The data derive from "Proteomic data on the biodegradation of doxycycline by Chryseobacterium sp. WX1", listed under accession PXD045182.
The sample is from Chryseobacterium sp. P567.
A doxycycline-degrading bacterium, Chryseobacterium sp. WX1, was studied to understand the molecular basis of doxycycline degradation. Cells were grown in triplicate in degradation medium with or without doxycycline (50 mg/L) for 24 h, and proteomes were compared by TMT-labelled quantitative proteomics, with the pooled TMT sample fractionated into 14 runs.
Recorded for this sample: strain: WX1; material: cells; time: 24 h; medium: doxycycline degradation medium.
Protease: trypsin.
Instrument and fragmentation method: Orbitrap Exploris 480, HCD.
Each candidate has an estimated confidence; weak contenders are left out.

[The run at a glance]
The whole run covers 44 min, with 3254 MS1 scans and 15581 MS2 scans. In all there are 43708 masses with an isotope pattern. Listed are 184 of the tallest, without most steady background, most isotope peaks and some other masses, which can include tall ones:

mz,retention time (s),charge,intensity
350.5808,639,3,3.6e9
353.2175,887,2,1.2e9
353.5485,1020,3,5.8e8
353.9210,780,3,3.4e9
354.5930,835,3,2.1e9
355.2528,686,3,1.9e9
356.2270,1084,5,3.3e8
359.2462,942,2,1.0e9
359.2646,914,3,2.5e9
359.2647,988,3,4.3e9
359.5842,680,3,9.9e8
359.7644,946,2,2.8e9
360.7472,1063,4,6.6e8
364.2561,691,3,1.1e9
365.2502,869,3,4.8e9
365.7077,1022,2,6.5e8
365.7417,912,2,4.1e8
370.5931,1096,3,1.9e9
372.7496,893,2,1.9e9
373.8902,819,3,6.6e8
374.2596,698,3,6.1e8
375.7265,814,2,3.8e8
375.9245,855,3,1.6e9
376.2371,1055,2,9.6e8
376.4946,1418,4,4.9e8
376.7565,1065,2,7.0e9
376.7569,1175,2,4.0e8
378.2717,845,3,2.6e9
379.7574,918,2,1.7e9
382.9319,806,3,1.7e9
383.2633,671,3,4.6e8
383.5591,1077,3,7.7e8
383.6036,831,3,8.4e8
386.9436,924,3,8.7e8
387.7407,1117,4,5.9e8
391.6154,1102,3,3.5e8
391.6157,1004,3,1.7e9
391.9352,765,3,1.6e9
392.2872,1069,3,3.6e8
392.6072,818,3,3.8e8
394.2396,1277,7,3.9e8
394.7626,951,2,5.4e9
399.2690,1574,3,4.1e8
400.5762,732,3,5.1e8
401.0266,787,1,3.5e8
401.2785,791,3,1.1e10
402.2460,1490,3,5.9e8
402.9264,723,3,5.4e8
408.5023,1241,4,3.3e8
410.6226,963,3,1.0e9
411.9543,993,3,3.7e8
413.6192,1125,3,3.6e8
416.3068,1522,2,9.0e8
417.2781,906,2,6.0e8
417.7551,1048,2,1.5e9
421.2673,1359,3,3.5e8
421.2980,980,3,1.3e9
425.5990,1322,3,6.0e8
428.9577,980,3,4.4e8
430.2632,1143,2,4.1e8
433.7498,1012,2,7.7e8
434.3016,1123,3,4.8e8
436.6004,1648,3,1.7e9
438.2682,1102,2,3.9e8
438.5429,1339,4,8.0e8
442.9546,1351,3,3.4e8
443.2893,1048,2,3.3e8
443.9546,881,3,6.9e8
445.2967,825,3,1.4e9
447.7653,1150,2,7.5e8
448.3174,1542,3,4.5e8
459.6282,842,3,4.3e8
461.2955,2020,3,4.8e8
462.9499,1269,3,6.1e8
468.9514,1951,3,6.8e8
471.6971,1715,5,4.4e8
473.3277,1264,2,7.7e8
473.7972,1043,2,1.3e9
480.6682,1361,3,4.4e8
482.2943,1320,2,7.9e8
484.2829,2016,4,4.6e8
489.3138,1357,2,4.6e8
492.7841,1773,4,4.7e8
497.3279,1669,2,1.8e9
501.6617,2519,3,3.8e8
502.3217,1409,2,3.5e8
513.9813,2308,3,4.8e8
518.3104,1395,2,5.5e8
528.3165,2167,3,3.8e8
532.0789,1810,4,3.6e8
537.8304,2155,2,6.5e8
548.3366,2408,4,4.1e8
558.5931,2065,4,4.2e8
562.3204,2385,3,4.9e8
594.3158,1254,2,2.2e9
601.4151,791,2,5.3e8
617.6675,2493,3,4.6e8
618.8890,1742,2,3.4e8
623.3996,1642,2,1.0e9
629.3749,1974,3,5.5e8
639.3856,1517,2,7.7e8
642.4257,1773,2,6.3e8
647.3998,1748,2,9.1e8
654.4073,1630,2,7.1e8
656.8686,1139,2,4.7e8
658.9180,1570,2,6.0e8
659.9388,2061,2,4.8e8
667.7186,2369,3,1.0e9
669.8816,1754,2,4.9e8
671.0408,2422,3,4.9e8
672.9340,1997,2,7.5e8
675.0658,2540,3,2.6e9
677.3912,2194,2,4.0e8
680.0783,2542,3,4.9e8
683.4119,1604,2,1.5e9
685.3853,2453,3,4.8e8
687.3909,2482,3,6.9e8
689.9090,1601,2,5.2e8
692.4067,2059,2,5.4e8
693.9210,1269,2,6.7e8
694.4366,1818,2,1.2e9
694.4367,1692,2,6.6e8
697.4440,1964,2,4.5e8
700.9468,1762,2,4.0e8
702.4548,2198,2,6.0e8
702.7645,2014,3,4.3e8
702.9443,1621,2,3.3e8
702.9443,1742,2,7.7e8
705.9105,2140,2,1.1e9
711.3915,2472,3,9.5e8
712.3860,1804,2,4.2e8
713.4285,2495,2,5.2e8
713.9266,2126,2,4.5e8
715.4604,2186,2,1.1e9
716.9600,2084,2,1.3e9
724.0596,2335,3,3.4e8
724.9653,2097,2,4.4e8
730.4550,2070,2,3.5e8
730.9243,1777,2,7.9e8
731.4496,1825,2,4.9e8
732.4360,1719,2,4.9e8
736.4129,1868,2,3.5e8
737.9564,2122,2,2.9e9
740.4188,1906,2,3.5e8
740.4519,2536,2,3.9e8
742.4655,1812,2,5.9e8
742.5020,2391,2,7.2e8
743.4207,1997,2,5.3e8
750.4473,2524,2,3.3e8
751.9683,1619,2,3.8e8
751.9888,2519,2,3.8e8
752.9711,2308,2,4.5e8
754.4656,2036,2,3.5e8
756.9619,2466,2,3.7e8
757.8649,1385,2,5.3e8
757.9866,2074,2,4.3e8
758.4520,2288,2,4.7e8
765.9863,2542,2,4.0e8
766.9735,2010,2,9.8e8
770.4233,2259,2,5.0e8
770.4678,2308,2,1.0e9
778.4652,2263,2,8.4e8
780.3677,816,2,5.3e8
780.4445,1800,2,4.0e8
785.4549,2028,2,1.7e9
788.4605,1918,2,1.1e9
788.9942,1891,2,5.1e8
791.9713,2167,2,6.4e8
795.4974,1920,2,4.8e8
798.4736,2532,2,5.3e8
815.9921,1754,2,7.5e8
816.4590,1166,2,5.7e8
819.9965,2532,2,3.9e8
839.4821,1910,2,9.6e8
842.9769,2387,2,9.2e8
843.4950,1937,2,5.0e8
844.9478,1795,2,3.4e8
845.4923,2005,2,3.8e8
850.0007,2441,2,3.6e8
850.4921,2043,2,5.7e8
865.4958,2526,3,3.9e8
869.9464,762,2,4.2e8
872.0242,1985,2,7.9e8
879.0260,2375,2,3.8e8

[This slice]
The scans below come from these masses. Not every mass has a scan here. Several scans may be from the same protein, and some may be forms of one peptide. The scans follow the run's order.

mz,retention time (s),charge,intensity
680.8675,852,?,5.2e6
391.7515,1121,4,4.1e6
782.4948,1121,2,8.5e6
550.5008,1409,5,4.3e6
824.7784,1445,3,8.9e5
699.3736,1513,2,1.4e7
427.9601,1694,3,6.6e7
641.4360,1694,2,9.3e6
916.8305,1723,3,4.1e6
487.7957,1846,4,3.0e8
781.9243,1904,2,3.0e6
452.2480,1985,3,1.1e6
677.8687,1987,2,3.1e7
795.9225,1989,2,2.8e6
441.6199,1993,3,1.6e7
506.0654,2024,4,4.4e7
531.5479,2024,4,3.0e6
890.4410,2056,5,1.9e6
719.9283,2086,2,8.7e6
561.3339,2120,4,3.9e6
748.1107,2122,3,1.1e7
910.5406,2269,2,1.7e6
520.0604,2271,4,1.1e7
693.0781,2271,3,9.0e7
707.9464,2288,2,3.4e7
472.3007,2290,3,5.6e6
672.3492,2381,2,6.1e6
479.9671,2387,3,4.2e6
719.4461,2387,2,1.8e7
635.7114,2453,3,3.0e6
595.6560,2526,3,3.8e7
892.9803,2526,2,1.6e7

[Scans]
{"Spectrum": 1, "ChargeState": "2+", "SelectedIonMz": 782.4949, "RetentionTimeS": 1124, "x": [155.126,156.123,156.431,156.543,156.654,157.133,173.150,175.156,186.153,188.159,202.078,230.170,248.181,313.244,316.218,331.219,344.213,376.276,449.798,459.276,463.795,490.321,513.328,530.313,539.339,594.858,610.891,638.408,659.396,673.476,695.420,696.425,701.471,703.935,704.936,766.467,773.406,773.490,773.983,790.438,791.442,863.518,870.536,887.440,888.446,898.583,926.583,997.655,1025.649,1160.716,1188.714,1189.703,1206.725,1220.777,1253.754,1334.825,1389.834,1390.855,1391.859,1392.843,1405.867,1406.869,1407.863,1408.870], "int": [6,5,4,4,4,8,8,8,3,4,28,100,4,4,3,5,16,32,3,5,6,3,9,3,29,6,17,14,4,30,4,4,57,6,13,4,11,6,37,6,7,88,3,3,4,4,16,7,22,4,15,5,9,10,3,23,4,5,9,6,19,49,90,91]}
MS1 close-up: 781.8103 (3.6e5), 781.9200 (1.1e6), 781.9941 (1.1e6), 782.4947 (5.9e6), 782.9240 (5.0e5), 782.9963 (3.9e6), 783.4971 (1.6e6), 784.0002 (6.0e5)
Assignment: [TMT6plex]-NK[TMT6plex]PQVYK[TMT6plex]
P(correct): 0.99
Next best: none found
Annotated peaks: intact tag = 230.170, a1 = 316.218, b1 = 344.213, y1 = 376.276, b4^2 = 463.795, b5^2 = 513.328, y2 = 539.339, b6^2 = 594.858, y6^2 = 610.891, y3 = 638.408, a2 = 673.476, b2 = 701.471, y4 = 766.467, parent-H2O^2 = 773.490, parent-NH3^2 = 773.983, y5 = 863.518, a4 = 898.583, b4 = 926.583, a5 = 997.655, b5 = 1025.649, a6 = 1160.716, b6 = 1188.714, y6 = 1220.777

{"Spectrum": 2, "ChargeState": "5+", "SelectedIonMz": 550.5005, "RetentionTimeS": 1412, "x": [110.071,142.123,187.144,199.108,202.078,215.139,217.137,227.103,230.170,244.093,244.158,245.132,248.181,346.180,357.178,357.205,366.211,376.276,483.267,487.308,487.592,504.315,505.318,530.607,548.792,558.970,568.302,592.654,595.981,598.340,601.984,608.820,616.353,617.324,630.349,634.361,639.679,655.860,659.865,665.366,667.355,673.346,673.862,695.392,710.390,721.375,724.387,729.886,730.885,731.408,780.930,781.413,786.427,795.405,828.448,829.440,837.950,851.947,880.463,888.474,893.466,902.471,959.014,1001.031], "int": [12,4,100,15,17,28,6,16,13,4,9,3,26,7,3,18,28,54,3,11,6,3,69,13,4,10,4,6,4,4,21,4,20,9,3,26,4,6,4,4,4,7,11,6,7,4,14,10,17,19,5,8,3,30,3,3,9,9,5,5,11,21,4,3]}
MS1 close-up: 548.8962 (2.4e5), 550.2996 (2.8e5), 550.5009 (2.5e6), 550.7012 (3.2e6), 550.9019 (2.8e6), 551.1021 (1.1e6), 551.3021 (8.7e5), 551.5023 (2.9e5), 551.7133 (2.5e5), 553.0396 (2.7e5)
Assignment: [TMT6plex]-TIMLNHGSVQHLNELTPEEK[TMT6plex]
P(correct): 0.99
Next best: none found
Annotated peaks: imm. H = 110.071, internal LT-CO = 187.144, internal TP = 199.108, internal LT = 215.139, internal IM-CO = 217.137, internal PE = 227.103, intact tag = 230.170, internal NE = 244.093, y2-H2O^2 = 244.158, internal IM = 245.132, internal LNE = 357.178, y4-H2O^2 = 357.205, y4^2 = 366.211, y1 = 376.276, y2-H2O = 487.308, y2 = 505.318, b13^3 = 558.970, b14^3 = 601.984, y3-H2O = 616.353, y3 = 634.361, b15^3 = 639.679, b10^2 = 655.860, b11^2 = 724.387, y4 = 731.408, b12^2 = 780.930, b13-NH3^2 = 829.440, b13^2 = 837.950, b14-H2O^2 = 893.466, b14^2 = 902.471, b15^2 = 959.014, b16-NH3^2 = 1001.031

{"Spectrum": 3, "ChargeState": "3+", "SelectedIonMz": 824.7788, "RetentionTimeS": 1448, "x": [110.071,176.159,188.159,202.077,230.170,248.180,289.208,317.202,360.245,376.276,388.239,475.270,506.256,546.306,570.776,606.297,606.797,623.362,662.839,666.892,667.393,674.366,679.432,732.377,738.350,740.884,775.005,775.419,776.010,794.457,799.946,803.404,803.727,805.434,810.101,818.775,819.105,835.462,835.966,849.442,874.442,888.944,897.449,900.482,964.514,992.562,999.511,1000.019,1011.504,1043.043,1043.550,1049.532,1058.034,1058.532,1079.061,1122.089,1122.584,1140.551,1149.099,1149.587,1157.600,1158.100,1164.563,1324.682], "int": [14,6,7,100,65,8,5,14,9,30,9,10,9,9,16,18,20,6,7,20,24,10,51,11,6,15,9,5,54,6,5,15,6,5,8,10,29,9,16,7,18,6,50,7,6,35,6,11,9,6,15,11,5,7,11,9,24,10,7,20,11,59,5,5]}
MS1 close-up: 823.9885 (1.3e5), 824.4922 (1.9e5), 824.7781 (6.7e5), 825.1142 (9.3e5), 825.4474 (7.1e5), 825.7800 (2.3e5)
Assignment: [TMT6plex]-SASAQEAHEAIRPTDFGVK[TMT6plex]
P(correct): 0.99
Next best: none found
Annotated peaks: imm. H = 110.071, intact tag = 230.170, a1 = 289.208, b1 = 317.202, a2 = 360.245, y1 = 376.276, b2 = 388.239, b3 = 475.270, b8^2 = 506.256, b4 = 546.306, b9^2 = 570.776, b10^2 = 606.297, b10^2+i = 606.797, b11^2 = 662.839, y10^2 = 666.892, y10^2+i = 667.393, b5 = 674.366, y4 = 679.432, b12-NH3^2 = 732.377, b12^2 = 740.884, y5 = 794.457, y12^2 = 799.946, b6 = 803.404, parent-H2O^3 = 818.775, parent-NH3^3 = 819.105, y13^2 = 835.462, y13^2+i = 835.966, b7 = 874.442, b15-NH3^2 = 888.944, b15^2 = 897.449, y7 = 992.562, b8 = 1011.504, y17^2 = 1043.043, b9 = 1140.551, b11 = 1324.682

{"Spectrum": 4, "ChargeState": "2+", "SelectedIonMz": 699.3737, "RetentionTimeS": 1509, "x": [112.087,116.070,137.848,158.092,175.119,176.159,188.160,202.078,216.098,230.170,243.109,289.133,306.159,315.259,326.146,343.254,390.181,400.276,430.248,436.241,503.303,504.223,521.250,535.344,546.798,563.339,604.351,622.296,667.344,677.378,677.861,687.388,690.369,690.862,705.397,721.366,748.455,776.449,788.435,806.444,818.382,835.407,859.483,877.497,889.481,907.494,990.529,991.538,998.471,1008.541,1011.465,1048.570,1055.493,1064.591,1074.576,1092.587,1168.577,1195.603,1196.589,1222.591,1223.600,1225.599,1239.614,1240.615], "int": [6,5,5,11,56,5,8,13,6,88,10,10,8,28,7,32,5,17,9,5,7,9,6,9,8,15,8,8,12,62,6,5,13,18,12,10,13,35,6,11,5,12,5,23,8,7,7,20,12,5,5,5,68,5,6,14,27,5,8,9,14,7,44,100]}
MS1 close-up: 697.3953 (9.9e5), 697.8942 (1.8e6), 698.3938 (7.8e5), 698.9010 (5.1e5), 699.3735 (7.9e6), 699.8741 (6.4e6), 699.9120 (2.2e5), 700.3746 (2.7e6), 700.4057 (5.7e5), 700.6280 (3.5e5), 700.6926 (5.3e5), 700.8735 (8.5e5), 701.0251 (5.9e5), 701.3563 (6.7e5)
Assignment: [TMT6plex]-LGYNVTNTMR
P(correct): 0.99
Next best: none found
Annotated peaks: imm. R-NH3 = 112.087, y1-NH3 = 158.092, y1 = 175.119, internal TN = 216.098, intact tag = 230.170, y2-NH3 = 289.133, y2 = 306.159, a1 = 315.259, b1 = 343.254, y3-NH3 = 390.181, b2 = 400.276, y4-NH3 = 504.223, y4 = 521.250, a3 = 535.344, b3 = 563.339, y5 = 622.296, b4 = 677.378, parent-H2O^2 = 690.369, parent-NH3^2 = 690.862, y6 = 721.366, a5 = 748.455, b5 = 776.449, y7-NH3 = 818.382, y7 = 835.407, b6-H2O = 859.483, b6 = 877.497, b7 = 991.538, y8 = 998.471, y9 = 1055.493, a8 = 1064.591, b8-H2O = 1074.576, b8 = 1092.587

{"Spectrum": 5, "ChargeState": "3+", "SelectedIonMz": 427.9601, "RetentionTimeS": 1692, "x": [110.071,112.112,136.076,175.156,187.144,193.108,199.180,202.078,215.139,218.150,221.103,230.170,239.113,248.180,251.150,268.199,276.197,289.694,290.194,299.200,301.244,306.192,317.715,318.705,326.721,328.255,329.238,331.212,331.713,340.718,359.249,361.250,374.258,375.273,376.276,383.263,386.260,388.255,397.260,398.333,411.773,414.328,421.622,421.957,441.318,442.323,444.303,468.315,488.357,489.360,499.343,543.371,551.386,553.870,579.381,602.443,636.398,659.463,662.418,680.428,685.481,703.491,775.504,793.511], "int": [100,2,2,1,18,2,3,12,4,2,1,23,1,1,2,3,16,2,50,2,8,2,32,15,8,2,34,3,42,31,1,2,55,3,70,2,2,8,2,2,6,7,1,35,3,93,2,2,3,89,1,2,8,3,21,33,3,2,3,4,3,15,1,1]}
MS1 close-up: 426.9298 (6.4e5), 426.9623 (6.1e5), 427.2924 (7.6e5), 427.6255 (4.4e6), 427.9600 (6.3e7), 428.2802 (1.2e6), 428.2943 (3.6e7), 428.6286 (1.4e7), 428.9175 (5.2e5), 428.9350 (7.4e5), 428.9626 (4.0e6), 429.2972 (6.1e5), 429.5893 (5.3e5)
Assignment: [TMT6plex]-VLHTLIK[TMT6plex]
P(correct): 0.95
Next best: none found
Annotated peaks: imm. H = 110.071, internal TL-CO = 187.144, internal TL = 215.139, internal HT-H2O = 221.103, intact tag = 230.170, internal HT = 239.113, internal LH = 251.150, b3^2 = 290.194, a1 = 301.244, b1 = 329.238, b4-H2O^2 = 331.713, b4^2 = 340.718, y1-NH3 = 359.249, y1 = 376.276, b5-H2O^2 = 388.255, b5^2 = 397.260, y5-H2O^2 = 411.773, a2 = 414.328, parent-H2O^3 = 421.957, b2 = 442.323, y6-H2O^2 = 468.315, y2 = 489.360, a3 = 551.386, b3 = 579.381, y3 = 602.443, b4-H2O = 662.418, b4 = 680.428, y4-H2O = 685.481, y4 = 703.491, b5-H2O = 775.504, b5 = 793.511

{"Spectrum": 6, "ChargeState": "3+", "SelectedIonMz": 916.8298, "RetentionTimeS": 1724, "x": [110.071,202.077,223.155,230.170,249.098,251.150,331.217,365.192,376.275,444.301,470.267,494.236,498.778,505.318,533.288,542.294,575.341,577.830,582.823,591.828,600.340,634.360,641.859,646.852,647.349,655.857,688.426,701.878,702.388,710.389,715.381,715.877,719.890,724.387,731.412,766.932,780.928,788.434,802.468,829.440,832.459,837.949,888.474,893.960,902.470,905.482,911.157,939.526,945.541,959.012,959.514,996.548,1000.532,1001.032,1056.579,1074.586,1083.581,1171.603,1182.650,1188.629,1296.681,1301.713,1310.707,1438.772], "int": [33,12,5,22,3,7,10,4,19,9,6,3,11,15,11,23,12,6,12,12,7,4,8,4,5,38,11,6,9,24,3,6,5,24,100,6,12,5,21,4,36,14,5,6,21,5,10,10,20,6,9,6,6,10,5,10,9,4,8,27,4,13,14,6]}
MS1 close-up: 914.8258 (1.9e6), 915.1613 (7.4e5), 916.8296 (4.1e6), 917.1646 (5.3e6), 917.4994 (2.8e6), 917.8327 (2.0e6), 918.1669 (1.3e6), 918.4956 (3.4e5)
The same neutral mass as scan 2, at another charge, but 5 min later. Recurring here: scan 2's b12^2, b13^2, b14^2, b15^2, y1, y2, y3 and y4.
Assignment: [TMT6plex]-TIMLNHGSVQHLNELTPEEK[TMT6plex]
P(correct): 0.99
Next best: none found
Annotated peaks: imm. H = 110.071, internal HL-CO = 223.155, intact tag = 230.170, internal HL = 251.150, b1 = 331.217, internal LNH = 365.192, y1 = 376.275, b2 = 444.301, b6^2 = 470.267, internal HLNE = 494.236, b7^2 = 498.778, y2 = 505.318, b8-H2O^2 = 533.288, b8^2 = 542.294, b3 = 575.341, b9-H2O^2 = 582.823, b9^2 = 591.828, y3 = 634.360, b10-H2O^2 = 646.852, b10-NH3^2 = 647.349, b10^2 = 655.857, b4 = 688.426, b11-H2O^2 = 715.381, b11-NH3^2 = 715.877, y10^2 = 719.890, b11^2 = 724.387, y4 = 731.412, b12^2 = 780.928, b5 = 802.468, b13-NH3^2 = 829.440, y5 = 832.459, b13^2 = 837.949, b14-NH3^2 = 893.960, b14^2 = 902.470, y14^2 = 905.482, parent-NH3^3 = 911.157, b6 = 939.526, y6 = 945.541, b15^2 = 959.012, b15^2+i = 959.514, b7 = 996.548, b16-H2O^2 = 1000.532, b16-NH3^2 = 1001.032, y7-H2O = 1056.579, y7 = 1074.586, b8 = 1083.581, y8-NH3 = 1171.603, b9 = 1182.650, y8 = 1188.629, y9 = 1301.713, b10 = 1310.707, y10 = 1438.772

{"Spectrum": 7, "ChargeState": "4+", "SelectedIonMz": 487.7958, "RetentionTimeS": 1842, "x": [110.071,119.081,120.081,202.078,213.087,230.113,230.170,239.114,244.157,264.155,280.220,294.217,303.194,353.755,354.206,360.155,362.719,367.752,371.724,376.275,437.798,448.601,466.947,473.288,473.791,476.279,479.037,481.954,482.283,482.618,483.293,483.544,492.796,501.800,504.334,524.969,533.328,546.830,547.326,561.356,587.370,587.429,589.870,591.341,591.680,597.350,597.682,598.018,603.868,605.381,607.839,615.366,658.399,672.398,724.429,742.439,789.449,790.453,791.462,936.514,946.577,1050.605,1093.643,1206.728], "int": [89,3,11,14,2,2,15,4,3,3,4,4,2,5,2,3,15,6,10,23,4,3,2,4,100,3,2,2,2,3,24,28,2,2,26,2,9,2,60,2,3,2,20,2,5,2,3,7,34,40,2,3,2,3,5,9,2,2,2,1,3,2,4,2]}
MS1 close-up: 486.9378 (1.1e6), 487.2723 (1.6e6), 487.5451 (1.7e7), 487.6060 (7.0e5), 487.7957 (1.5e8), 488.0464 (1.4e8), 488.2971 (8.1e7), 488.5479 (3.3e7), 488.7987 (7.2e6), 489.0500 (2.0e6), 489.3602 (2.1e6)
Assignment: [TMT6plex]-K[TMT6plex]FPDFIHTQK[TMT6plex]
P(correct): 0.99
Next best: none found
Annotated peaks: imm. H = 110.071, imm. F = 120.081, internal PD = 213.087, internal TQ = 230.113, intact tag = 230.170, internal HT = 239.114, y2-NH3^2 = 244.157, b1^2 = 294.217, y3^2 = 303.194, internal FPD = 360.155, y4-H2O^2 = 362.719, b2^2 = 367.752, y4^2 = 371.724, y1 = 376.275, b7^3 = 448.601, b4^2 = 473.791, b8^3 = 482.283, b8^3+i = 482.618, parent-H2O^4 = 483.293, parent-NH3^4 = 483.544, y6-H2O^2 = 492.796, y6^2 = 501.800, y2 = 504.334, b9^3 = 524.969, b5^2 = 547.326, y3-H2O = 587.370, b1 = 587.429, b6^2 = 603.868, y3 = 605.381, y8^2 = 607.839, b7^2 = 672.398, y4-H2O = 724.429, y4 = 742.439, b4 = 946.577, b5 = 1093.643, b6 = 1206.728

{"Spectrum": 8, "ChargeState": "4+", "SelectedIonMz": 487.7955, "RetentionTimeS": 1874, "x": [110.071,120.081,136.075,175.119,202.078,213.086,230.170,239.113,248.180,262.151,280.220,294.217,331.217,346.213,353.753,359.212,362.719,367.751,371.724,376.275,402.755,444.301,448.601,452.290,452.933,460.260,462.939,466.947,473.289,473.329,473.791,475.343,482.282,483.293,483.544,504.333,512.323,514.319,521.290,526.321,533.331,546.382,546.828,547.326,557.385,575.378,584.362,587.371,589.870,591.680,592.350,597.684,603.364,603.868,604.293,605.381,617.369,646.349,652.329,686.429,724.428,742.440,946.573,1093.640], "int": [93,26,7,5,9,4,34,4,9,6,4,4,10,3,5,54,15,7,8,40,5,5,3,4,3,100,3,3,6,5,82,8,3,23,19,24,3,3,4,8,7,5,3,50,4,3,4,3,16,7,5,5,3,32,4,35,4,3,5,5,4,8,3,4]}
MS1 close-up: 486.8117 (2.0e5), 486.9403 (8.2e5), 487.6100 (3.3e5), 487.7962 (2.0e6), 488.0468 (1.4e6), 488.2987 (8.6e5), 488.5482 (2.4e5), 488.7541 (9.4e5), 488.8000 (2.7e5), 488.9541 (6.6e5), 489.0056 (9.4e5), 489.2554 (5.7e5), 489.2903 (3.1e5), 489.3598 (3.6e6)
The same precursor as scan 7. Shared peaks include that scan's b6^2, b7^3, b8^3, y1, y2, y3, y4 and y4^2.
Assignment: [TMT6plex]-K[TMT6plex]FPDFIHTQK[TMT6plex]
P(correct): 0.99
Next best: none found
Annotated peaks: imm. H = 110.071, imm. F = 120.081, internal PD = 213.086, intact tag = 230.170, internal HT = 239.113, b1^2 = 294.217, y4-H2O^2 = 362.719, b2^2 = 367.751, y4^2 = 371.724, y1 = 376.275, b7^3 = 448.601, b4^2 = 473.791, b8^3 = 482.282, parent-H2O^4 = 483.293, parent-NH3^4 = 483.544, y2 = 504.333, b5^2 = 547.326, y3-H2O = 587.371, b6^2 = 603.868, y3 = 605.381, y4-H2O = 724.428, y4 = 742.440, b4 = 946.573, b5 = 1093.640

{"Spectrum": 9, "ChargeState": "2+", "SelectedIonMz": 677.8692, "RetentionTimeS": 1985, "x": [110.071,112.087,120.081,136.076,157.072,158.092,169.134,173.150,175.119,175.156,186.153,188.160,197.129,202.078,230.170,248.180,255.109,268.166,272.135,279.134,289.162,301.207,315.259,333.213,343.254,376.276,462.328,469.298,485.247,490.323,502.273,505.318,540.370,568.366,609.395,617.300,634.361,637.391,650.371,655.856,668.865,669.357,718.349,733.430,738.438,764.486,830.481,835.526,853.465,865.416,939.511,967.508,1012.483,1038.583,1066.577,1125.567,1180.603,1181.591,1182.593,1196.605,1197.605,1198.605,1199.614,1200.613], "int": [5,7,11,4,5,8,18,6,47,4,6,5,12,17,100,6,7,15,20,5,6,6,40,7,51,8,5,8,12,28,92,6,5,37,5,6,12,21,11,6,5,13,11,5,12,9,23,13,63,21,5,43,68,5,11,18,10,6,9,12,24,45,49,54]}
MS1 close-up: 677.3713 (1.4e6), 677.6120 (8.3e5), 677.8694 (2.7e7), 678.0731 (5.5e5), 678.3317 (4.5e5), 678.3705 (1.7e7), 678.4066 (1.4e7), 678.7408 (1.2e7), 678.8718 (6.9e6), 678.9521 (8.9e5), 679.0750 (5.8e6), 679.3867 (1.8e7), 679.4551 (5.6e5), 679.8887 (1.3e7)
Assignment: [TMT6plex]-IFFTDNVNR
P(correct): 0.99
Next best: none found
Annotated peaks: imm. R-NH3 = 112.087, imm. F = 120.081, y1-NH3 = 158.092, y1 = 175.119, intact tag = 230.170, y2-NH3 = 272.135, y2 = 289.162, a1 = 315.259, b1 = 343.254, a2 = 462.328, y4-NH3 = 485.247, b2 = 490.323, y4 = 502.273, a3 = 609.395, y5 = 617.300, b3 = 637.391, parent-H2O^2 = 668.865, parent-NH3^2 = 669.357, y6 = 718.349, b4 = 738.438, b5 = 853.465, y7 = 865.416, a6 = 939.511, b6 = 967.508, y8 = 1012.483, a7 = 1038.583, b7 = 1066.577

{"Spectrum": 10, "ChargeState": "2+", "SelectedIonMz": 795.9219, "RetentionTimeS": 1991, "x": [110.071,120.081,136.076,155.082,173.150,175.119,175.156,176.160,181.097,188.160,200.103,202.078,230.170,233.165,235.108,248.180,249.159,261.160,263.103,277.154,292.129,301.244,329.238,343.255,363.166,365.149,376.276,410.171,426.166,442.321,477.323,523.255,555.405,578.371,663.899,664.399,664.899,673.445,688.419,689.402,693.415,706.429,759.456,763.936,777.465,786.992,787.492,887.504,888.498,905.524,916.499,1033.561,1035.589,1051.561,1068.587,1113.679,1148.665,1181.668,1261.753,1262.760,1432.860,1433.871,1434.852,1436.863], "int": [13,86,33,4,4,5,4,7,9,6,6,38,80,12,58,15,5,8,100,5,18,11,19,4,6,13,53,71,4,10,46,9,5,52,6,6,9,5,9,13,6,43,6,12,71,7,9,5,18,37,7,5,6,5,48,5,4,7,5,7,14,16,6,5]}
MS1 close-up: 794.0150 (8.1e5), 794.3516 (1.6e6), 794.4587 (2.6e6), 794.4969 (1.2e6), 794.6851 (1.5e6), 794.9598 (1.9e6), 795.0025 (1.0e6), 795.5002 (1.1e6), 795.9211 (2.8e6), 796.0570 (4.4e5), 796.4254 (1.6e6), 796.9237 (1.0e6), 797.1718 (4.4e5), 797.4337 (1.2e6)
Assignment: DFFIYQAQTTK[TMT6plex]
P(correct): 0.99
Next best: none found
Annotated peaks: imm. F = 120.081, imm. Y = 136.076, internal QA = 200.103, intact tag = 230.170, internal FI-CO = 233.165, a2 = 235.108, internal IY-CO = 249.159, internal FI = 261.160, b2 = 263.103, internal IY = 277.154, internal YQ = 292.129, internal YQA = 363.166, y1 = 376.276, b3 = 410.171, y2 = 477.323, b4 = 523.255, y3 = 578.371, y4-H2O = 688.419, y4-NH3 = 689.402, y4 = 706.429, y5-H2O = 759.456, y5 = 777.465, y6-NH3 = 888.498, y6 = 905.524, y7-NH3 = 1051.561, y7 = 1068.587, y8 = 1181.668

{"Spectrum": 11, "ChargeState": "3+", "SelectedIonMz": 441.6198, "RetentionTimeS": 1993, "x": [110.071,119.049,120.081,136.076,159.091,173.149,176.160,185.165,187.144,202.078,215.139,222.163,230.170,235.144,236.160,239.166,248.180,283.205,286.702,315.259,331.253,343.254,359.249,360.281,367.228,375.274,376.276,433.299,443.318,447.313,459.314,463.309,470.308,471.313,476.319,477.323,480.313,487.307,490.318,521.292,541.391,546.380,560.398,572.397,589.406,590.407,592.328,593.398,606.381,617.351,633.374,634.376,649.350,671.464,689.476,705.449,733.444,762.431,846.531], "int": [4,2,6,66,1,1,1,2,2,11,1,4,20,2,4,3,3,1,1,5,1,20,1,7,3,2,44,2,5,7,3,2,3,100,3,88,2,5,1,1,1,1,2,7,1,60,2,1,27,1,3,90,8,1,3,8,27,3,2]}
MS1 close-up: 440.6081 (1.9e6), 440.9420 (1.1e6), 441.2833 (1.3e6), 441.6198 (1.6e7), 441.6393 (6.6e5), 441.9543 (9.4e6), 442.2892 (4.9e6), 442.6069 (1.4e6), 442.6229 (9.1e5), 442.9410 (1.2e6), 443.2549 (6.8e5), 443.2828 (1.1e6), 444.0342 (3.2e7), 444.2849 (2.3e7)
Assignment: [TMT6plex]-LQYVITK[TMT6plex]
P(correct): 0.99
Next best: none found
Annotated peaks: imm. Y = 136.076, internal IT-CO = 187.144, internal IT = 215.139, intact tag = 230.170, y2^2 = 239.166, y3-H2O^2 = 286.702, a1 = 315.259, b1 = 343.254, y1-NH3 = 359.249, y1 = 376.276, a2 = 443.318, y2-H2O = 459.314, b2 = 471.313, y2 = 477.323, y3-H2O = 572.397, y3 = 590.407, a3 = 606.381, b3-NH3 = 617.351, b3 = 634.376, y4-H2O = 671.464, y4 = 689.476, a4 = 705.449, b4 = 733.444, b5 = 846.531

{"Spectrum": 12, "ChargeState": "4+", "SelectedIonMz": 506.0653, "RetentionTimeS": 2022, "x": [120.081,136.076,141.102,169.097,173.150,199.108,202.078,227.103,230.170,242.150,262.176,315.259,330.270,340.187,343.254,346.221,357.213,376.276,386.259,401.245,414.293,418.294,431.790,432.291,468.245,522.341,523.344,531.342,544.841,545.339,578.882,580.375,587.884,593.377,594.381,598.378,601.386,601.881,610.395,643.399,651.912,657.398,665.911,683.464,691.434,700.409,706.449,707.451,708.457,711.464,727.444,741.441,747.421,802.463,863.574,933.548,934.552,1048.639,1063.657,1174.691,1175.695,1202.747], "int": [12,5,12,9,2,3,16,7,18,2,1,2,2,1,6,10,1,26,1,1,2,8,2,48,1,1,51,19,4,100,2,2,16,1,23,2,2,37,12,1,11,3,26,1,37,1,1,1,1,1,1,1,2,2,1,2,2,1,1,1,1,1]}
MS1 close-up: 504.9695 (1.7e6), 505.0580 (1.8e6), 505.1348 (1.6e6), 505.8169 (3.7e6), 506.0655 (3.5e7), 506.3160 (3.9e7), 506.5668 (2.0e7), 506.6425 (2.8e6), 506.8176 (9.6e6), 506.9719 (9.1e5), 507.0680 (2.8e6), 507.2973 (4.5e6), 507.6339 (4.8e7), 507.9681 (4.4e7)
Assignment: [TMT6plex]-LYK[TMT6plex]PELQPAFK[TMT6plex]
P(correct): 0.99
Next best: none found
Annotated peaks: imm. F = 120.081, imm. Y = 136.076, internal PA-CO = 141.102, internal PA = 169.097, internal PE-CO = 199.108, internal PE = 227.103, intact tag = 230.170, internal LQ = 242.150, y2^2 = 262.176, a1 = 315.259, internal PEL = 340.187, b1 = 343.254, y4^2 = 346.221, y1 = 376.276, b3^2 = 432.291, internal PELQ = 468.245, y2 = 523.344, b5^2 = 545.339, y3 = 594.381, b6^2 = 601.881, b7-NH3^2 = 657.398, b7^2 = 665.911, y4 = 691.434, b9-NH3^2 = 741.441, internal YK[TMT6plex]PE = 747.421, y5-NH3 = 802.463, b3 = 863.574, b6 = 1202.747

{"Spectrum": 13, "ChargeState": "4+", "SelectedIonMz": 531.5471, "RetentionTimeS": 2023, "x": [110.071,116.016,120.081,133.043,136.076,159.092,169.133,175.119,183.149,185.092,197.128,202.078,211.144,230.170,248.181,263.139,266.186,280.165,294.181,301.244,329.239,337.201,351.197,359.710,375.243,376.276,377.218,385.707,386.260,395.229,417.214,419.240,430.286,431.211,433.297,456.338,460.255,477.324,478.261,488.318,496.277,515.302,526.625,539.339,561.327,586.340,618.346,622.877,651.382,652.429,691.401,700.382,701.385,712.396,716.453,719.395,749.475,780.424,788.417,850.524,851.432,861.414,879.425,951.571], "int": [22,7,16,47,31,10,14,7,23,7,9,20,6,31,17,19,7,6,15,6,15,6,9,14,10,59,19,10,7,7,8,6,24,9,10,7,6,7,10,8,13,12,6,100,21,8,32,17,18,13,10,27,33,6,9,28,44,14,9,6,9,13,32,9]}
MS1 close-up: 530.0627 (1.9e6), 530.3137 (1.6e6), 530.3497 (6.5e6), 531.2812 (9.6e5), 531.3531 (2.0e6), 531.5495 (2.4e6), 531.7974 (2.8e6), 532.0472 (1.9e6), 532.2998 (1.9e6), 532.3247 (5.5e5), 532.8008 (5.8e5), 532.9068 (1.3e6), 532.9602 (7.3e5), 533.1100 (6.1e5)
Assignment: [TMT6plex]-VTMGTC[Carbamidomethyl]PPVTTPIYK[TMT6plex]
P(correct): 0.99
Next best: none found
Annotated peaks: imm. C(cam) = 133.043, imm. Y = 136.076, internal PV-CO = 169.133, internal PI-CO = 183.149, internal PV = 197.128, internal PI = 211.144, intact tag = 230.170, internal PPV = 294.181, a1 = 301.244, b1 = 329.239, y4^2 = 375.243, y1 = 376.276, internal PPVT = 395.229, b2 = 430.286, internal PPVTT = 496.277, y2 = 539.339, b3 = 561.327, b4 = 618.346, y9^2 = 622.877, y3 = 652.429, a5 = 691.401, b5-H2O = 701.385, b5 = 719.395, y4 = 749.475, y5 = 850.524, a6 = 851.432, b6-H2O = 861.414, b6 = 879.425, y6 = 951.571

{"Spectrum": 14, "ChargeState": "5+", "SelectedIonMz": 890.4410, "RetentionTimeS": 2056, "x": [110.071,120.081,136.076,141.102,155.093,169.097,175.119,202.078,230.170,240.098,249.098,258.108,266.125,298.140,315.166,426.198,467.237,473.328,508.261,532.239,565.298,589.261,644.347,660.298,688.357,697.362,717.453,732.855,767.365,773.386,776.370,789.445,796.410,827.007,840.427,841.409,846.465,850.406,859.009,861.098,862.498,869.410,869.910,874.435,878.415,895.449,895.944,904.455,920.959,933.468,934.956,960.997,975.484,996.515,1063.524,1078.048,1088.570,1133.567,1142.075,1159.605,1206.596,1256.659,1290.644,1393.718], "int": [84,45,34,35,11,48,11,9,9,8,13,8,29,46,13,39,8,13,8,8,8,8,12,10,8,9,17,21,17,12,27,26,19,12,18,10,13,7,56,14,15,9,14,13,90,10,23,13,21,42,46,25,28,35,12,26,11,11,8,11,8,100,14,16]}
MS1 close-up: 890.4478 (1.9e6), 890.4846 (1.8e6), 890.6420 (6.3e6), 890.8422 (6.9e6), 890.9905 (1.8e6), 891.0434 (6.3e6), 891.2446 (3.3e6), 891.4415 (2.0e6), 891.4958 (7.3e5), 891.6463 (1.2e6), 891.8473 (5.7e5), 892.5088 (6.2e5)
Assignment: HQGFNVLHPVGYDSFGLPAEQYAIQTGQHPAITTEQNINR
P(correct): 0.99
Next best: none found
Annotated peaks: imm. H = 110.071, imm. F = 120.081, imm. Y = 136.076, internal PA-CO = 141.102, internal PA = 169.097, y1 = 175.119, internal EQ-H2O = 240.098, b2-NH3 = 249.098, internal EQ = 258.108, b2 = 266.125, internal PAE = 298.140, internal PAEQ = 426.198, b8^2 = 467.237, internal PVGYD = 532.239, b10^2 = 565.298, internal PAEQY = 589.261, y5 = 644.347, internal PAEQYA = 660.298, y12-H2O^2 = 688.357, y12^2 = 697.362, b13^2 = 732.855, b14-H2O^2 = 767.365, y6 = 773.386, b14^2 = 776.370, b7 = 796.410, y15^2 = 840.427, b16-H2O^2 = 869.410, b16-H2O^2+i = 869.910, y7 = 874.435, b16^2 = 878.415, y16-H2O^2 = 895.449, y16-NH3^2 = 895.944, y16^2 = 904.455, b8 = 933.468, b17^2 = 934.956, y17^2 = 960.997, y8 = 975.484, y18^2 = 996.515, y19^2 = 1078.048, y9 = 1088.570, y20-NH3^2 = 1133.567, y20^2 = 1142.075, y10 = 1159.605, y21^2 = 1206.596, y11 = 1256.659, y23^2 = 1290.644, y12 = 1393.718

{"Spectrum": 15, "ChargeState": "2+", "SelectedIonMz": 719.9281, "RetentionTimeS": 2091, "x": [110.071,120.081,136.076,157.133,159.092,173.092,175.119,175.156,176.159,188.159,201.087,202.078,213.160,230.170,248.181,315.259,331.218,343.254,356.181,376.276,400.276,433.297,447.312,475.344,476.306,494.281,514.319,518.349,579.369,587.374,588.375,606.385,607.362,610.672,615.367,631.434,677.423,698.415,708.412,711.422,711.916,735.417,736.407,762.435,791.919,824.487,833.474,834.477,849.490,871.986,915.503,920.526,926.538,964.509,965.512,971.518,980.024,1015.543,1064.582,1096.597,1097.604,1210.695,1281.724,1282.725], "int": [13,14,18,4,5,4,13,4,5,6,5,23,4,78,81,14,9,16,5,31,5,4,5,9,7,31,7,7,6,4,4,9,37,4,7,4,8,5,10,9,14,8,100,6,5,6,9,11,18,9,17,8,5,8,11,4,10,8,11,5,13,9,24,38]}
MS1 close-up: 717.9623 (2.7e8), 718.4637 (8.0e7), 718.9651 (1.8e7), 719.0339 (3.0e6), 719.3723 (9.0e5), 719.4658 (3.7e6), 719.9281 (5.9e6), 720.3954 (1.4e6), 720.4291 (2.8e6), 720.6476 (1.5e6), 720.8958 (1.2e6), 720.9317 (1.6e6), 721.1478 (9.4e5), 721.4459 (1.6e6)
Assignment: [TMT6plex]-LGNTFAMVK[TMT6plex]
P(correct): 0.99
Next best: none found
Annotated peaks: imm. F = 120.081, intact tag = 230.170, a1 = 315.259, b1 = 343.254, y1 = 376.276, b2 = 400.276, y2 = 475.344, b3 = 514.319, a4 = 587.374, y3-H2O = 588.375, y3 = 606.385, b4 = 615.367, y4 = 677.423, b5 = 762.435, y5 = 824.487, b6 = 833.474, b7 = 964.509, y8 = 1096.597

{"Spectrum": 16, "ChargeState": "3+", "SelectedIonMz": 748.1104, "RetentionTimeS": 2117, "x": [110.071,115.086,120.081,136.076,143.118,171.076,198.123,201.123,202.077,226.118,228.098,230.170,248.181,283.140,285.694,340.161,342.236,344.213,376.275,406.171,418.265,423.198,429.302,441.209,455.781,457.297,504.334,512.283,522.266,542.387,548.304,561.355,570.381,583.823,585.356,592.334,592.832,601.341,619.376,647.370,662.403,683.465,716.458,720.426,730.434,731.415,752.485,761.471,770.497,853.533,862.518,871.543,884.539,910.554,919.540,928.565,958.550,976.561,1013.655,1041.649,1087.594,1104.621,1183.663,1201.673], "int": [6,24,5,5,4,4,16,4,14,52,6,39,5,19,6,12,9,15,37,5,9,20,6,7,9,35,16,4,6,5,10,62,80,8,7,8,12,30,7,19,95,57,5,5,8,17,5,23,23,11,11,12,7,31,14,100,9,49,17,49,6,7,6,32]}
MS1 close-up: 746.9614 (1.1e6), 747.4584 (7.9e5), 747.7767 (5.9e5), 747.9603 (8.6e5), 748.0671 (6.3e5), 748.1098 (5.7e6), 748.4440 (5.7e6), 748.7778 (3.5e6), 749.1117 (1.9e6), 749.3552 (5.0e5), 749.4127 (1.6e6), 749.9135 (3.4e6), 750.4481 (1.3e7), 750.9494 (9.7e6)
Assignment: [TMT6plex]-NLLISTGIPQGGTVTGQK[TMT6plex]
P(correct): 0.99
Next best: none found
Annotated peaks: internal PQ-CO = 198.123, internal IS = 201.123, internal PQ = 226.118, intact tag = 230.170, internal PQG = 283.140, internal PQGG = 340.161, b1 = 344.213, y1 = 376.275, a2 = 429.302, internal PQGGT = 441.209, b2 = 457.297, y2 = 504.334, a3 = 542.387, y3 = 561.355, b3 = 570.381, y10-H2O^2 = 592.334, y10-NH3^2 = 592.832, y10^2 = 601.341, y4 = 662.403, b4 = 683.465, b5-H2O = 752.485, y5 = 761.471, b5 = 770.497, b6-H2O = 853.533, y6 = 862.518, b6 = 871.543, b7-H2O = 910.554, y7 = 919.540, b7 = 928.565, y8-H2O = 958.550, y8 = 976.561, a8 = 1013.655, b8 = 1041.649, y9-NH3 = 1087.594, y9 = 1104.621, y10-H2O = 1183.663, y10 = 1201.673

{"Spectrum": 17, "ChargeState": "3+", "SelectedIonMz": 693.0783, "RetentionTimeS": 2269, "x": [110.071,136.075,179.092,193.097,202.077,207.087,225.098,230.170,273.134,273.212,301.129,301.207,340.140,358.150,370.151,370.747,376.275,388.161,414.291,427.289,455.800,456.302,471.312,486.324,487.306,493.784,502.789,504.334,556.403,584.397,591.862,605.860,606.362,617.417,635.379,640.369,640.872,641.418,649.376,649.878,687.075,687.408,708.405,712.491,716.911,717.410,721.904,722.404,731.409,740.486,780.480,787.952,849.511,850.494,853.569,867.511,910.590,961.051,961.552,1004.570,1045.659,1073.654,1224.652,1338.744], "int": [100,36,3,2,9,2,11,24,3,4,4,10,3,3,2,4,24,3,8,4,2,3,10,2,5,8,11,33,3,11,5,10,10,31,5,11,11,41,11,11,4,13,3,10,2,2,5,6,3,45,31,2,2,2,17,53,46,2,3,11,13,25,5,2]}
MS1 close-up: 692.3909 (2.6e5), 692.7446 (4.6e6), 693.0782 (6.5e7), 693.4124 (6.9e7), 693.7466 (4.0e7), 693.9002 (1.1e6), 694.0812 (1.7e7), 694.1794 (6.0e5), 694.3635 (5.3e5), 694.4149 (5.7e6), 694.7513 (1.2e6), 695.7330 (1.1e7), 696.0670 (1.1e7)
Assignment: [TMT6plex]-ALGLGVLGYHSYLQK[TMT6plex]
P(correct): 0.99
Next best: none found
Annotated peaks: imm. H = 110.071, imm. Y = 136.075, internal HS-H2O = 207.087, internal HS = 225.098, intact tag = 230.170, internal YH-CO = 273.134, a1 = 273.212, internal YH = 301.129, b1 = 301.207, internal GYH = 358.150, internal YHS-H2O = 370.151, y1 = 376.275, internal YHS = 388.161, b2 = 414.291, b3 = 471.312, y2-H2O = 486.324, y2-NH3 = 487.306, y6-H2O^2 = 493.784, y6^2 = 502.789, y2 = 504.334, a4 = 556.403, b4 = 584.397, b10^2 = 605.860, b10^2+i = 606.362, y3 = 617.417, b11-H2O^2 = 640.369, b11-H2O^2+i = 640.872, b5 = 641.418, b11^2 = 649.376, b11^2+i = 649.878, parent-H2O^3 = 687.075, parent-NH3^3 = 687.408, a6 = 712.491, b12-H2O^2 = 721.904, b12-H2O^2+i = 722.404, b6 = 740.486, y4 = 780.480, y5-NH3 = 850.494, b7 = 853.569, y5 = 867.511, b8 = 910.590, y6 = 1004.570, a9 = 1045.659, b9 = 1073.654, y8 = 1224.652

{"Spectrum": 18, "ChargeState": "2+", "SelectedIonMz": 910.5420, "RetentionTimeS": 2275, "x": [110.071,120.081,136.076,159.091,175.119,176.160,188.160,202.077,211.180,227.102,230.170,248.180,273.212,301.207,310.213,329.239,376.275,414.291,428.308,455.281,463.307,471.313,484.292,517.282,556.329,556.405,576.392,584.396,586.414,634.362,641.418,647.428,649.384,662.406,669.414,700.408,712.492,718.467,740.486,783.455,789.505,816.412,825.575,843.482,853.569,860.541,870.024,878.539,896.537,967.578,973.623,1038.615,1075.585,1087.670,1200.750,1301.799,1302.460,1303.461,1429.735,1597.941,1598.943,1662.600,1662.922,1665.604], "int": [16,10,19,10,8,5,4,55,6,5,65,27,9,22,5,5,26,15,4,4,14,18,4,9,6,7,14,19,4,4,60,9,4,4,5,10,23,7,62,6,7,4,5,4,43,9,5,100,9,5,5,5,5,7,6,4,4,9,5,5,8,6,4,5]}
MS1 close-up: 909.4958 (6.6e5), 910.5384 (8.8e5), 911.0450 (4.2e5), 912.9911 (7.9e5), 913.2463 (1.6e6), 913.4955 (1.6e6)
Assignment: [TMT6plex]-AM[Oxidation]ATLNLAAAAISK[TMT6plex]
P(correct): 0.99
Next best: none found
Annotated peaks: intact tag = 230.170, a1 = 273.212, b1 = 301.207, y1 = 376.275, b3-CH4SO = 455.281, y2 = 463.307, b4-CH4SO = 556.329, y3 = 576.392, y4 = 647.428, b5-CH4SO = 669.414, y5 = 718.467, b6-CH4SO = 783.455, y6 = 789.505, y7 = 860.541, parent-CH4SO^2 = 878.539, b7-CH4SO = 896.537, b8-CH4SO = 967.578, y8 = 973.623, b9-CH4SO = 1038.615, y9 = 1087.670, y10 = 1200.750, y11 = 1301.799

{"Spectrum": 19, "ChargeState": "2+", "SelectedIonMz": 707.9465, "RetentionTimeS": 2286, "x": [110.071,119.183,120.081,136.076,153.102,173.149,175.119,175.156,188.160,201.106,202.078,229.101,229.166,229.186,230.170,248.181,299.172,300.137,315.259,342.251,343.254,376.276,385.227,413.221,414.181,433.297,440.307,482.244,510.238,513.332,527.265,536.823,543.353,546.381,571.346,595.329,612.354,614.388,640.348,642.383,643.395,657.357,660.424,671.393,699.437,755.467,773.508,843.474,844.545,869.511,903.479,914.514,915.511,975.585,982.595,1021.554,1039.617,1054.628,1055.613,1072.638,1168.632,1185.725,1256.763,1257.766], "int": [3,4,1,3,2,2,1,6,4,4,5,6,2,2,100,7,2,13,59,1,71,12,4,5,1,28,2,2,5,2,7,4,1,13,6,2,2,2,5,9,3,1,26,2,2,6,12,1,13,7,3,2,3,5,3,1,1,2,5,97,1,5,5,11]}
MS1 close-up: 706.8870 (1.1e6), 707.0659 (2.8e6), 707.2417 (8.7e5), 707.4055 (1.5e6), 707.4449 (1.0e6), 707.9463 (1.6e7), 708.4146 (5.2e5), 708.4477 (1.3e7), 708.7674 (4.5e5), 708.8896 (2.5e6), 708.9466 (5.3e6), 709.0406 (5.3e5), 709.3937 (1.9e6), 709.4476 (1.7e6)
Assignment: [TMT6plex]-IPMAINIGK[TMT6plex]
P(correct): 0.99
Next best: none found
Annotated peaks: internal PM-CO = 201.106, internal PM = 229.101, intact tag = 230.170, internal AIN = 299.172, internal PMA = 300.137, a1 = 315.259, b1 = 343.254, y1 = 376.276, internal PMAI = 413.221, y2 = 433.297, b2 = 440.307, internal PMAIN = 527.265, y8^2 = 536.823, a3 = 543.353, y3 = 546.381, b3 = 571.346, a4 = 614.388, internal PMAINI = 640.348, b4 = 642.383, y4-NH3 = 643.395, y4 = 660.424, parent-NH3^2 = 699.437, b5 = 755.467, y5 = 773.508, y6 = 844.545, b6 = 869.511, y7 = 975.585, b7 = 982.595, b8 = 1039.617, y8-NH3 = 1055.613, y8 = 1072.638

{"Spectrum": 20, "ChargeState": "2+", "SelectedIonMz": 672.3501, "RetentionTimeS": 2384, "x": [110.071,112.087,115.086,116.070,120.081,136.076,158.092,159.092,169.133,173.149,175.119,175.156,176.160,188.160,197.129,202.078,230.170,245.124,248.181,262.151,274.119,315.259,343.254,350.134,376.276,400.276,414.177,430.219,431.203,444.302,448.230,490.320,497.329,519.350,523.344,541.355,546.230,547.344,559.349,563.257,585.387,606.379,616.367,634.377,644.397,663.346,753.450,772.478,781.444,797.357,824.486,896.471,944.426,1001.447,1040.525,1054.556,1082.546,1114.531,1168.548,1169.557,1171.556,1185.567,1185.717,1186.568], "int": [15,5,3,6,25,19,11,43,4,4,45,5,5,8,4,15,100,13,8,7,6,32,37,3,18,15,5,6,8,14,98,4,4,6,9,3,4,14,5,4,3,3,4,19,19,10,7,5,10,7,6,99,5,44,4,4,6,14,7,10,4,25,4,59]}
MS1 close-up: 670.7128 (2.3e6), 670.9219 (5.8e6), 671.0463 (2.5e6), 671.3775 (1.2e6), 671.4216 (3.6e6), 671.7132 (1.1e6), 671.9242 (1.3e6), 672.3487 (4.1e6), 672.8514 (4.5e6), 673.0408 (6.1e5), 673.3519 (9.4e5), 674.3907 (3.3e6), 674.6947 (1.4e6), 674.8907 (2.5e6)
Assignment: [TMT6plex]-IGFSFDWSR
P(correct): 0.99
Next best: none found
Annotated peaks: imm. R-NH3 = 112.087, imm. F = 120.081, y1-NH3 = 158.092, imm. W = 159.092, y1 = 175.119, intact tag = 230.170, y2-NH3 = 245.124, y2 = 262.151, internal WS = 274.119, a1 = 315.259, b1 = 343.254, internal SFD = 350.134, b2 = 400.276, y3-H2O = 430.219, y3-NH3 = 431.203, y3 = 448.230, a3 = 519.350, y4-NH3 = 546.230, b3 = 547.344, y4 = 563.257, a4 = 606.379, b4-H2O = 616.367, b4 = 634.377, parent-H2O^2 = 663.346, a5 = 753.450, b5 = 781.444, y6 = 797.357, b6 = 896.471, y7 = 944.426, y8 = 1001.447, a7 = 1054.556, b7 = 1082.546

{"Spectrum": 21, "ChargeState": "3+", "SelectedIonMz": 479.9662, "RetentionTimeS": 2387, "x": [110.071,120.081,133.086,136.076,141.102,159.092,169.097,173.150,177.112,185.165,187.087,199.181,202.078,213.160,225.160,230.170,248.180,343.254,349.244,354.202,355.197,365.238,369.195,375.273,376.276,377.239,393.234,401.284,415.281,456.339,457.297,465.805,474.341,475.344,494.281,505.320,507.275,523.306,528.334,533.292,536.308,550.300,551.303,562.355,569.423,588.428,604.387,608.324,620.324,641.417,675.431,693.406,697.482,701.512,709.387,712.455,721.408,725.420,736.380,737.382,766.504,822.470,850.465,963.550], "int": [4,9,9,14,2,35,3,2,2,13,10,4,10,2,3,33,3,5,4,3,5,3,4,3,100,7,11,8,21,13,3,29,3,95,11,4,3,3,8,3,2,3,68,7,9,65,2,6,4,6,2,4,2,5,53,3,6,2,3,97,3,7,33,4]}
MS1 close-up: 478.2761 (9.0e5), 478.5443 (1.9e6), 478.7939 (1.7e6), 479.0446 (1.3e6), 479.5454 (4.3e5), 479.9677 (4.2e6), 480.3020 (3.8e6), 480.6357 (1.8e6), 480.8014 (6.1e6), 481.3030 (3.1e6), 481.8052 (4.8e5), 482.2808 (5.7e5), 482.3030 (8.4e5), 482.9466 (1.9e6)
Assignment: [TMT6plex]-YTGWILVK[TMT6plex]
P(correct): 0.98
Next best: none found
Annotated peaks: imm. Y = 136.076, imm. W = 159.092, internal LV-CO = 185.165, internal LV = 213.160, intact tag = 230.170, a1 = 365.238, y1 = 376.276, b1 = 393.234, y2 = 475.344, b2 = 494.281, a3 = 523.306, b3-H2O = 533.292, b3 = 551.303, y3 = 588.428, y4 = 701.512, a4 = 709.387, b4 = 737.382, a5 = 822.470, b5 = 850.465, b6 = 963.550

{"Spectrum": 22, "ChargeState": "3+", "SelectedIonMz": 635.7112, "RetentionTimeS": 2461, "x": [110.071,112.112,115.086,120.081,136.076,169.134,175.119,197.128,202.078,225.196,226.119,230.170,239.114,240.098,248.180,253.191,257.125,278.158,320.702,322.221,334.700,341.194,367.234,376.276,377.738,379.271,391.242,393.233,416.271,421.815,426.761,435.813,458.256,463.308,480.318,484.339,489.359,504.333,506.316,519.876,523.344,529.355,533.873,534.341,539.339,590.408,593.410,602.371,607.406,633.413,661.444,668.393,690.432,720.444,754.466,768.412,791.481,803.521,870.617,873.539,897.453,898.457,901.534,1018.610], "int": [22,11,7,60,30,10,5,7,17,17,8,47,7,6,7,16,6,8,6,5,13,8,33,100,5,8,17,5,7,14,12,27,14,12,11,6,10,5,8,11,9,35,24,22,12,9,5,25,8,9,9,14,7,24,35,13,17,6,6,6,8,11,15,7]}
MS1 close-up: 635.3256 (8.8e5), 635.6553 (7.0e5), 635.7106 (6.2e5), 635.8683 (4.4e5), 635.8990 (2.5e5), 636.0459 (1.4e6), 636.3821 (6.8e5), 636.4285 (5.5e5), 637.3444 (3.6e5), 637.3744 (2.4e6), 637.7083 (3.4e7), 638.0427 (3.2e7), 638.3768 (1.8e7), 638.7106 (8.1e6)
Assignment: [TMT6plex]-GGNPLIAAASYATLK[TMT6plex]
P(correct): 0.90
Next best: none found
Annotated peaks: imm. Y = 136.076, intact tag = 230.170, y4-H2O^2 = 322.221, y1 = 376.276, b3 = 458.256, y2 = 489.359, y3 = 590.408, y4 = 661.444, b5 = 668.393

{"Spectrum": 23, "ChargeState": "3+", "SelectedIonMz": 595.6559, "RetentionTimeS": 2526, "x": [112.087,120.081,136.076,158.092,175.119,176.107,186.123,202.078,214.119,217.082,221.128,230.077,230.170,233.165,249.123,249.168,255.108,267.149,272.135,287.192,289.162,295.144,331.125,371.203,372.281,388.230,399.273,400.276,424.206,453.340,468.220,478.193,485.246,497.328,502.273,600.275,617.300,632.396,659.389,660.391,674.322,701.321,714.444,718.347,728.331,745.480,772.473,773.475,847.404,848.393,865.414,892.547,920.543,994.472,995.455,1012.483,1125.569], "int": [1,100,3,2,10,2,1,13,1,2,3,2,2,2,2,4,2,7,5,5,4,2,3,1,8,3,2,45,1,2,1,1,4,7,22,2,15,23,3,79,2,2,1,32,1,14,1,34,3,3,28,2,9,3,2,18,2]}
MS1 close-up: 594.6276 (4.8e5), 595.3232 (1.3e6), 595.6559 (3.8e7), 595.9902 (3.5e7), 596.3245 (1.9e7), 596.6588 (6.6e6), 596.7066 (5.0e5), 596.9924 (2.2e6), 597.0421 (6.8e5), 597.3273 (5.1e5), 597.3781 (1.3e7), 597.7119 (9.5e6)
Against scan 9, this peptide measures about 430.22 Da heavier. Recurring here: scan 9's y1, y2, y4, y5, y6, y7 and y8. Shifted by that mass: scan 9's b1 to 773.475 (b5 here), b2 to 920.543 (b6 here).
Assignment: [TMT6plex]-GLPYIFFTDNVNR
P(correct): 0.99
Next best: none found
Annotated peaks: imm. R-NH3 = 112.087, imm. F = 120.081, imm. Y = 136.076, y1-NH3 = 158.092, y1 = 175.119, internal NV-CO = 186.123, internal NV = 214.119, internal TD = 217.082, internal FT-CO = 221.128, internal DN = 230.077, intact tag = 230.170, internal FT = 249.123, internal FF-CO = 267.149, y2-NH3 = 272.135, b1 = 287.192, y2 = 289.162, internal FF = 295.144, internal TDN = 331.125, y3-NH3 = 371.203, a2 = 372.281, y3 = 388.230, b2 = 400.276, y7-H2O^2 = 424.206, internal FTDN = 478.193, y4-NH3 = 485.246, b3 = 497.328, y4 = 502.273, y5-NH3 = 600.275, y5 = 617.300, a4 = 632.396, b4 = 660.391, y6-NH3 = 701.321, y6 = 718.347, a5 = 745.480, b5 = 773.475, y7-H2O = 847.404, y7-NH3 = 848.393, y7 = 865.414, a6 = 892.547, b6 = 920.543, y8-H2O = 994.472, y8-NH3 = 995.455, y8 = 1012.483, y9 = 1125.569

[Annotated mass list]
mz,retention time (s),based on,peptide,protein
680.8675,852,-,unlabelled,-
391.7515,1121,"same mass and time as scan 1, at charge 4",[TMT6plex]-NK[TMT6plex]PQVYK[TMT6plex],Ribonucleoside-diphosphate reductase subunit alpha (A0A411DJS0)
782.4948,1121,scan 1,[TMT6plex]-NK[TMT6plex]PQVYK[TMT6plex],Ribonucleoside-diphosphate reductase subunit alpha (A0A411DJS0)
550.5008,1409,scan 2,[TMT6plex]-TIMLNHGSVQHLNELTPEEK[TMT6plex],Ribonucleoside-diphosphate reductase subunit alpha (A0A411DJS0)
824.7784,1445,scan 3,[TMT6plex]-SASAQEAHEAIRPTDFGVK[TMT6plex],topA
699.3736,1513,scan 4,[TMT6plex]-LGYNVTNTMR,topA
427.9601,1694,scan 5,[TMT6plex]-VLHTLIK[TMT6plex],leuS
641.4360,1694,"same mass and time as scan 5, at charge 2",[TMT6plex]-VLHTLIK[TMT6plex],leuS
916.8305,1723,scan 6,[TMT6plex]-TIMLNHGSVQHLNELTPEEK[TMT6plex],Ribonucleoside-diphosphate reductase subunit alpha (A0A411DJS0)
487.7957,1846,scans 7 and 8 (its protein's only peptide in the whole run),[TMT6plex]-K[TMT6plex]FPDFIHTQK[TMT6plex],Catalase (A0A411DP06) (rests on one peptide)
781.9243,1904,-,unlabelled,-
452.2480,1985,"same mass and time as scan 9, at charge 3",[TMT6plex]-IFFTDNVNR,Ribonucleoside-diphosphate reductase subunit alpha (A0A411DJS0)
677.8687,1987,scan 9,[TMT6plex]-IFFTDNVNR,Ribonucleoside-diphosphate reductase subunit alpha (A0A411DJS0)
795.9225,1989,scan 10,DFFIYQAQTTK[TMT6plex],a variant or close relative of Aspartate aminotransferase family protein (A0A411DU21)
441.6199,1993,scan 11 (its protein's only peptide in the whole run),[TMT6plex]-LQYVITK[TMT6plex],DUF4252 domain-containing protein (A0A411DTZ6) (rests on one peptide)
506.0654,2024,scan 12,[TMT6plex]-LYK[TMT6plex]PELQPAFK[TMT6plex],Ribonucleoside-diphosphate reductase subunit alpha (A0A411DJS0)
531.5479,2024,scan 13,[TMT6plex]-VTMGTC[Carbamidomethyl]PPVTTPIYK[TMT6plex],Gliding motility-associated C-terminal domain-containing protein (A0A411DHS2)
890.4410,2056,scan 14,HQGFNVLHPVGYDSFGLPAEQYAIQTGQHPAITTEQNINR,leuS
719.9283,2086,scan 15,[TMT6plex]-LGNTFAMVK[TMT6plex],Gliding motility-associated C-terminal domain-containing protein (A0A411DHS2)
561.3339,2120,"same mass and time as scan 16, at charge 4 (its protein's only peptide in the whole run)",[TMT6plex]-NLLISTGIPQGGTVTGQK[TMT6plex],T9SS type A sorting domain-containing protein (A0A411DSR9) (rests on one peptide)
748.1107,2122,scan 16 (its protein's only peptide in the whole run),[TMT6plex]-NLLISTGIPQGGTVTGQK[TMT6plex],T9SS type A sorting domain-containing protein (A0A411DSR9) (rests on one peptide)
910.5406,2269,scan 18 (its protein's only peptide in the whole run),[TMT6plex]-AM[Oxidation]ATLNLAAAAISK[TMT6plex],DUF2892 domain-containing protein (A0AAD1DXQ9) (rests on one peptide)
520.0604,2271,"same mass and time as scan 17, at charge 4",[TMT6plex]-ALGLGVLGYHSYLQK[TMT6plex],Ribonucleoside-diphosphate reductase subunit alpha (A0A411DJS0)
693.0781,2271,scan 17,[TMT6plex]-ALGLGVLGYHSYLQK[TMT6plex],Ribonucleoside-diphosphate reductase subunit alpha (A0A411DJS0)
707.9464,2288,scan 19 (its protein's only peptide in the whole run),[TMT6plex]-IPMAINIGK[TMT6plex],P-type Zn(2+) transporter (A0A0N0ZTF3) (rests on one peptide)
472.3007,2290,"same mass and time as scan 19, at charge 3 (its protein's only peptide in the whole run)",[TMT6plex]-IPMAINIGK[TMT6plex],P-type Zn(2+) transporter (A0A0N0ZTF3) (rests on one peptide)
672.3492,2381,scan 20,[TMT6plex]-IGFSFDWSR,leuS
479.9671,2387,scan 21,[TMT6plex]-YTGWILVK[TMT6plex],Gliding motility-associated C-terminal domain-containing protein (A0A411DHS2)
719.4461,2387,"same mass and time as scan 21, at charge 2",[TMT6plex]-YTGWILVK[TMT6plex],Gliding motility-associated C-terminal domain-containing protein (A0A411DHS2)
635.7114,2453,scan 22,[TMT6plex]-GGNPLIAAASYATLK[TMT6plex],Aspartate aminotransferase family protein (A0A411DU21)
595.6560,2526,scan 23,[TMT6plex]-GLPYIFFTDNVNR,Ribonucleoside-diphosphate reductase subunit alpha (A0A411DJS0)
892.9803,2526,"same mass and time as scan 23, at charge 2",[TMT6plex]-GLPYIFFTDNVNR,Ribonucleoside-diphosphate reductase subunit alpha (A0A411DJS0)

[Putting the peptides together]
- Scans 1, 2, 6, 9, 12, 17 and 23: 6 peptides of Ribonucleoside-diphosphate reductase subunit alpha (EU348_05175, A0A411DJS0, Chryseobacterium indologenes). These scans cover residues 45-55, 222-241, 323-337 and 450-469 of its 552 residues.
- Scans 3 and 4: 2 peptides of DNA topoisomerase 1 (topA, A0A411DNY2, Chryseobacterium indologenes). These scans cover residues 261-270 and 321-339 of its 858 residues.
- Scans 5, 14 and 20: 3 peptides of Leucine--tRNA ligase (leuS, A0A411DI35, Chryseobacterium indologenes). These scans cover residues 67-106, 114-122 and 790-796 of its 937 residues.
- Scans 10 and 22: 2 peptides of Aspartate aminotransferase family protein (EU348_05490, A0A411DU21, Chryseobacterium indologenes) or of its close relatives.
- Scans 13, 15 and 21: 3 peptides of Gliding motility-associated C-terminal domain-containing protein (EU348_01685, A0A411DHS2, Chryseobacterium indologenes). These scans cover residues 254-262, 517-531 and 933-940 of its 943 residues.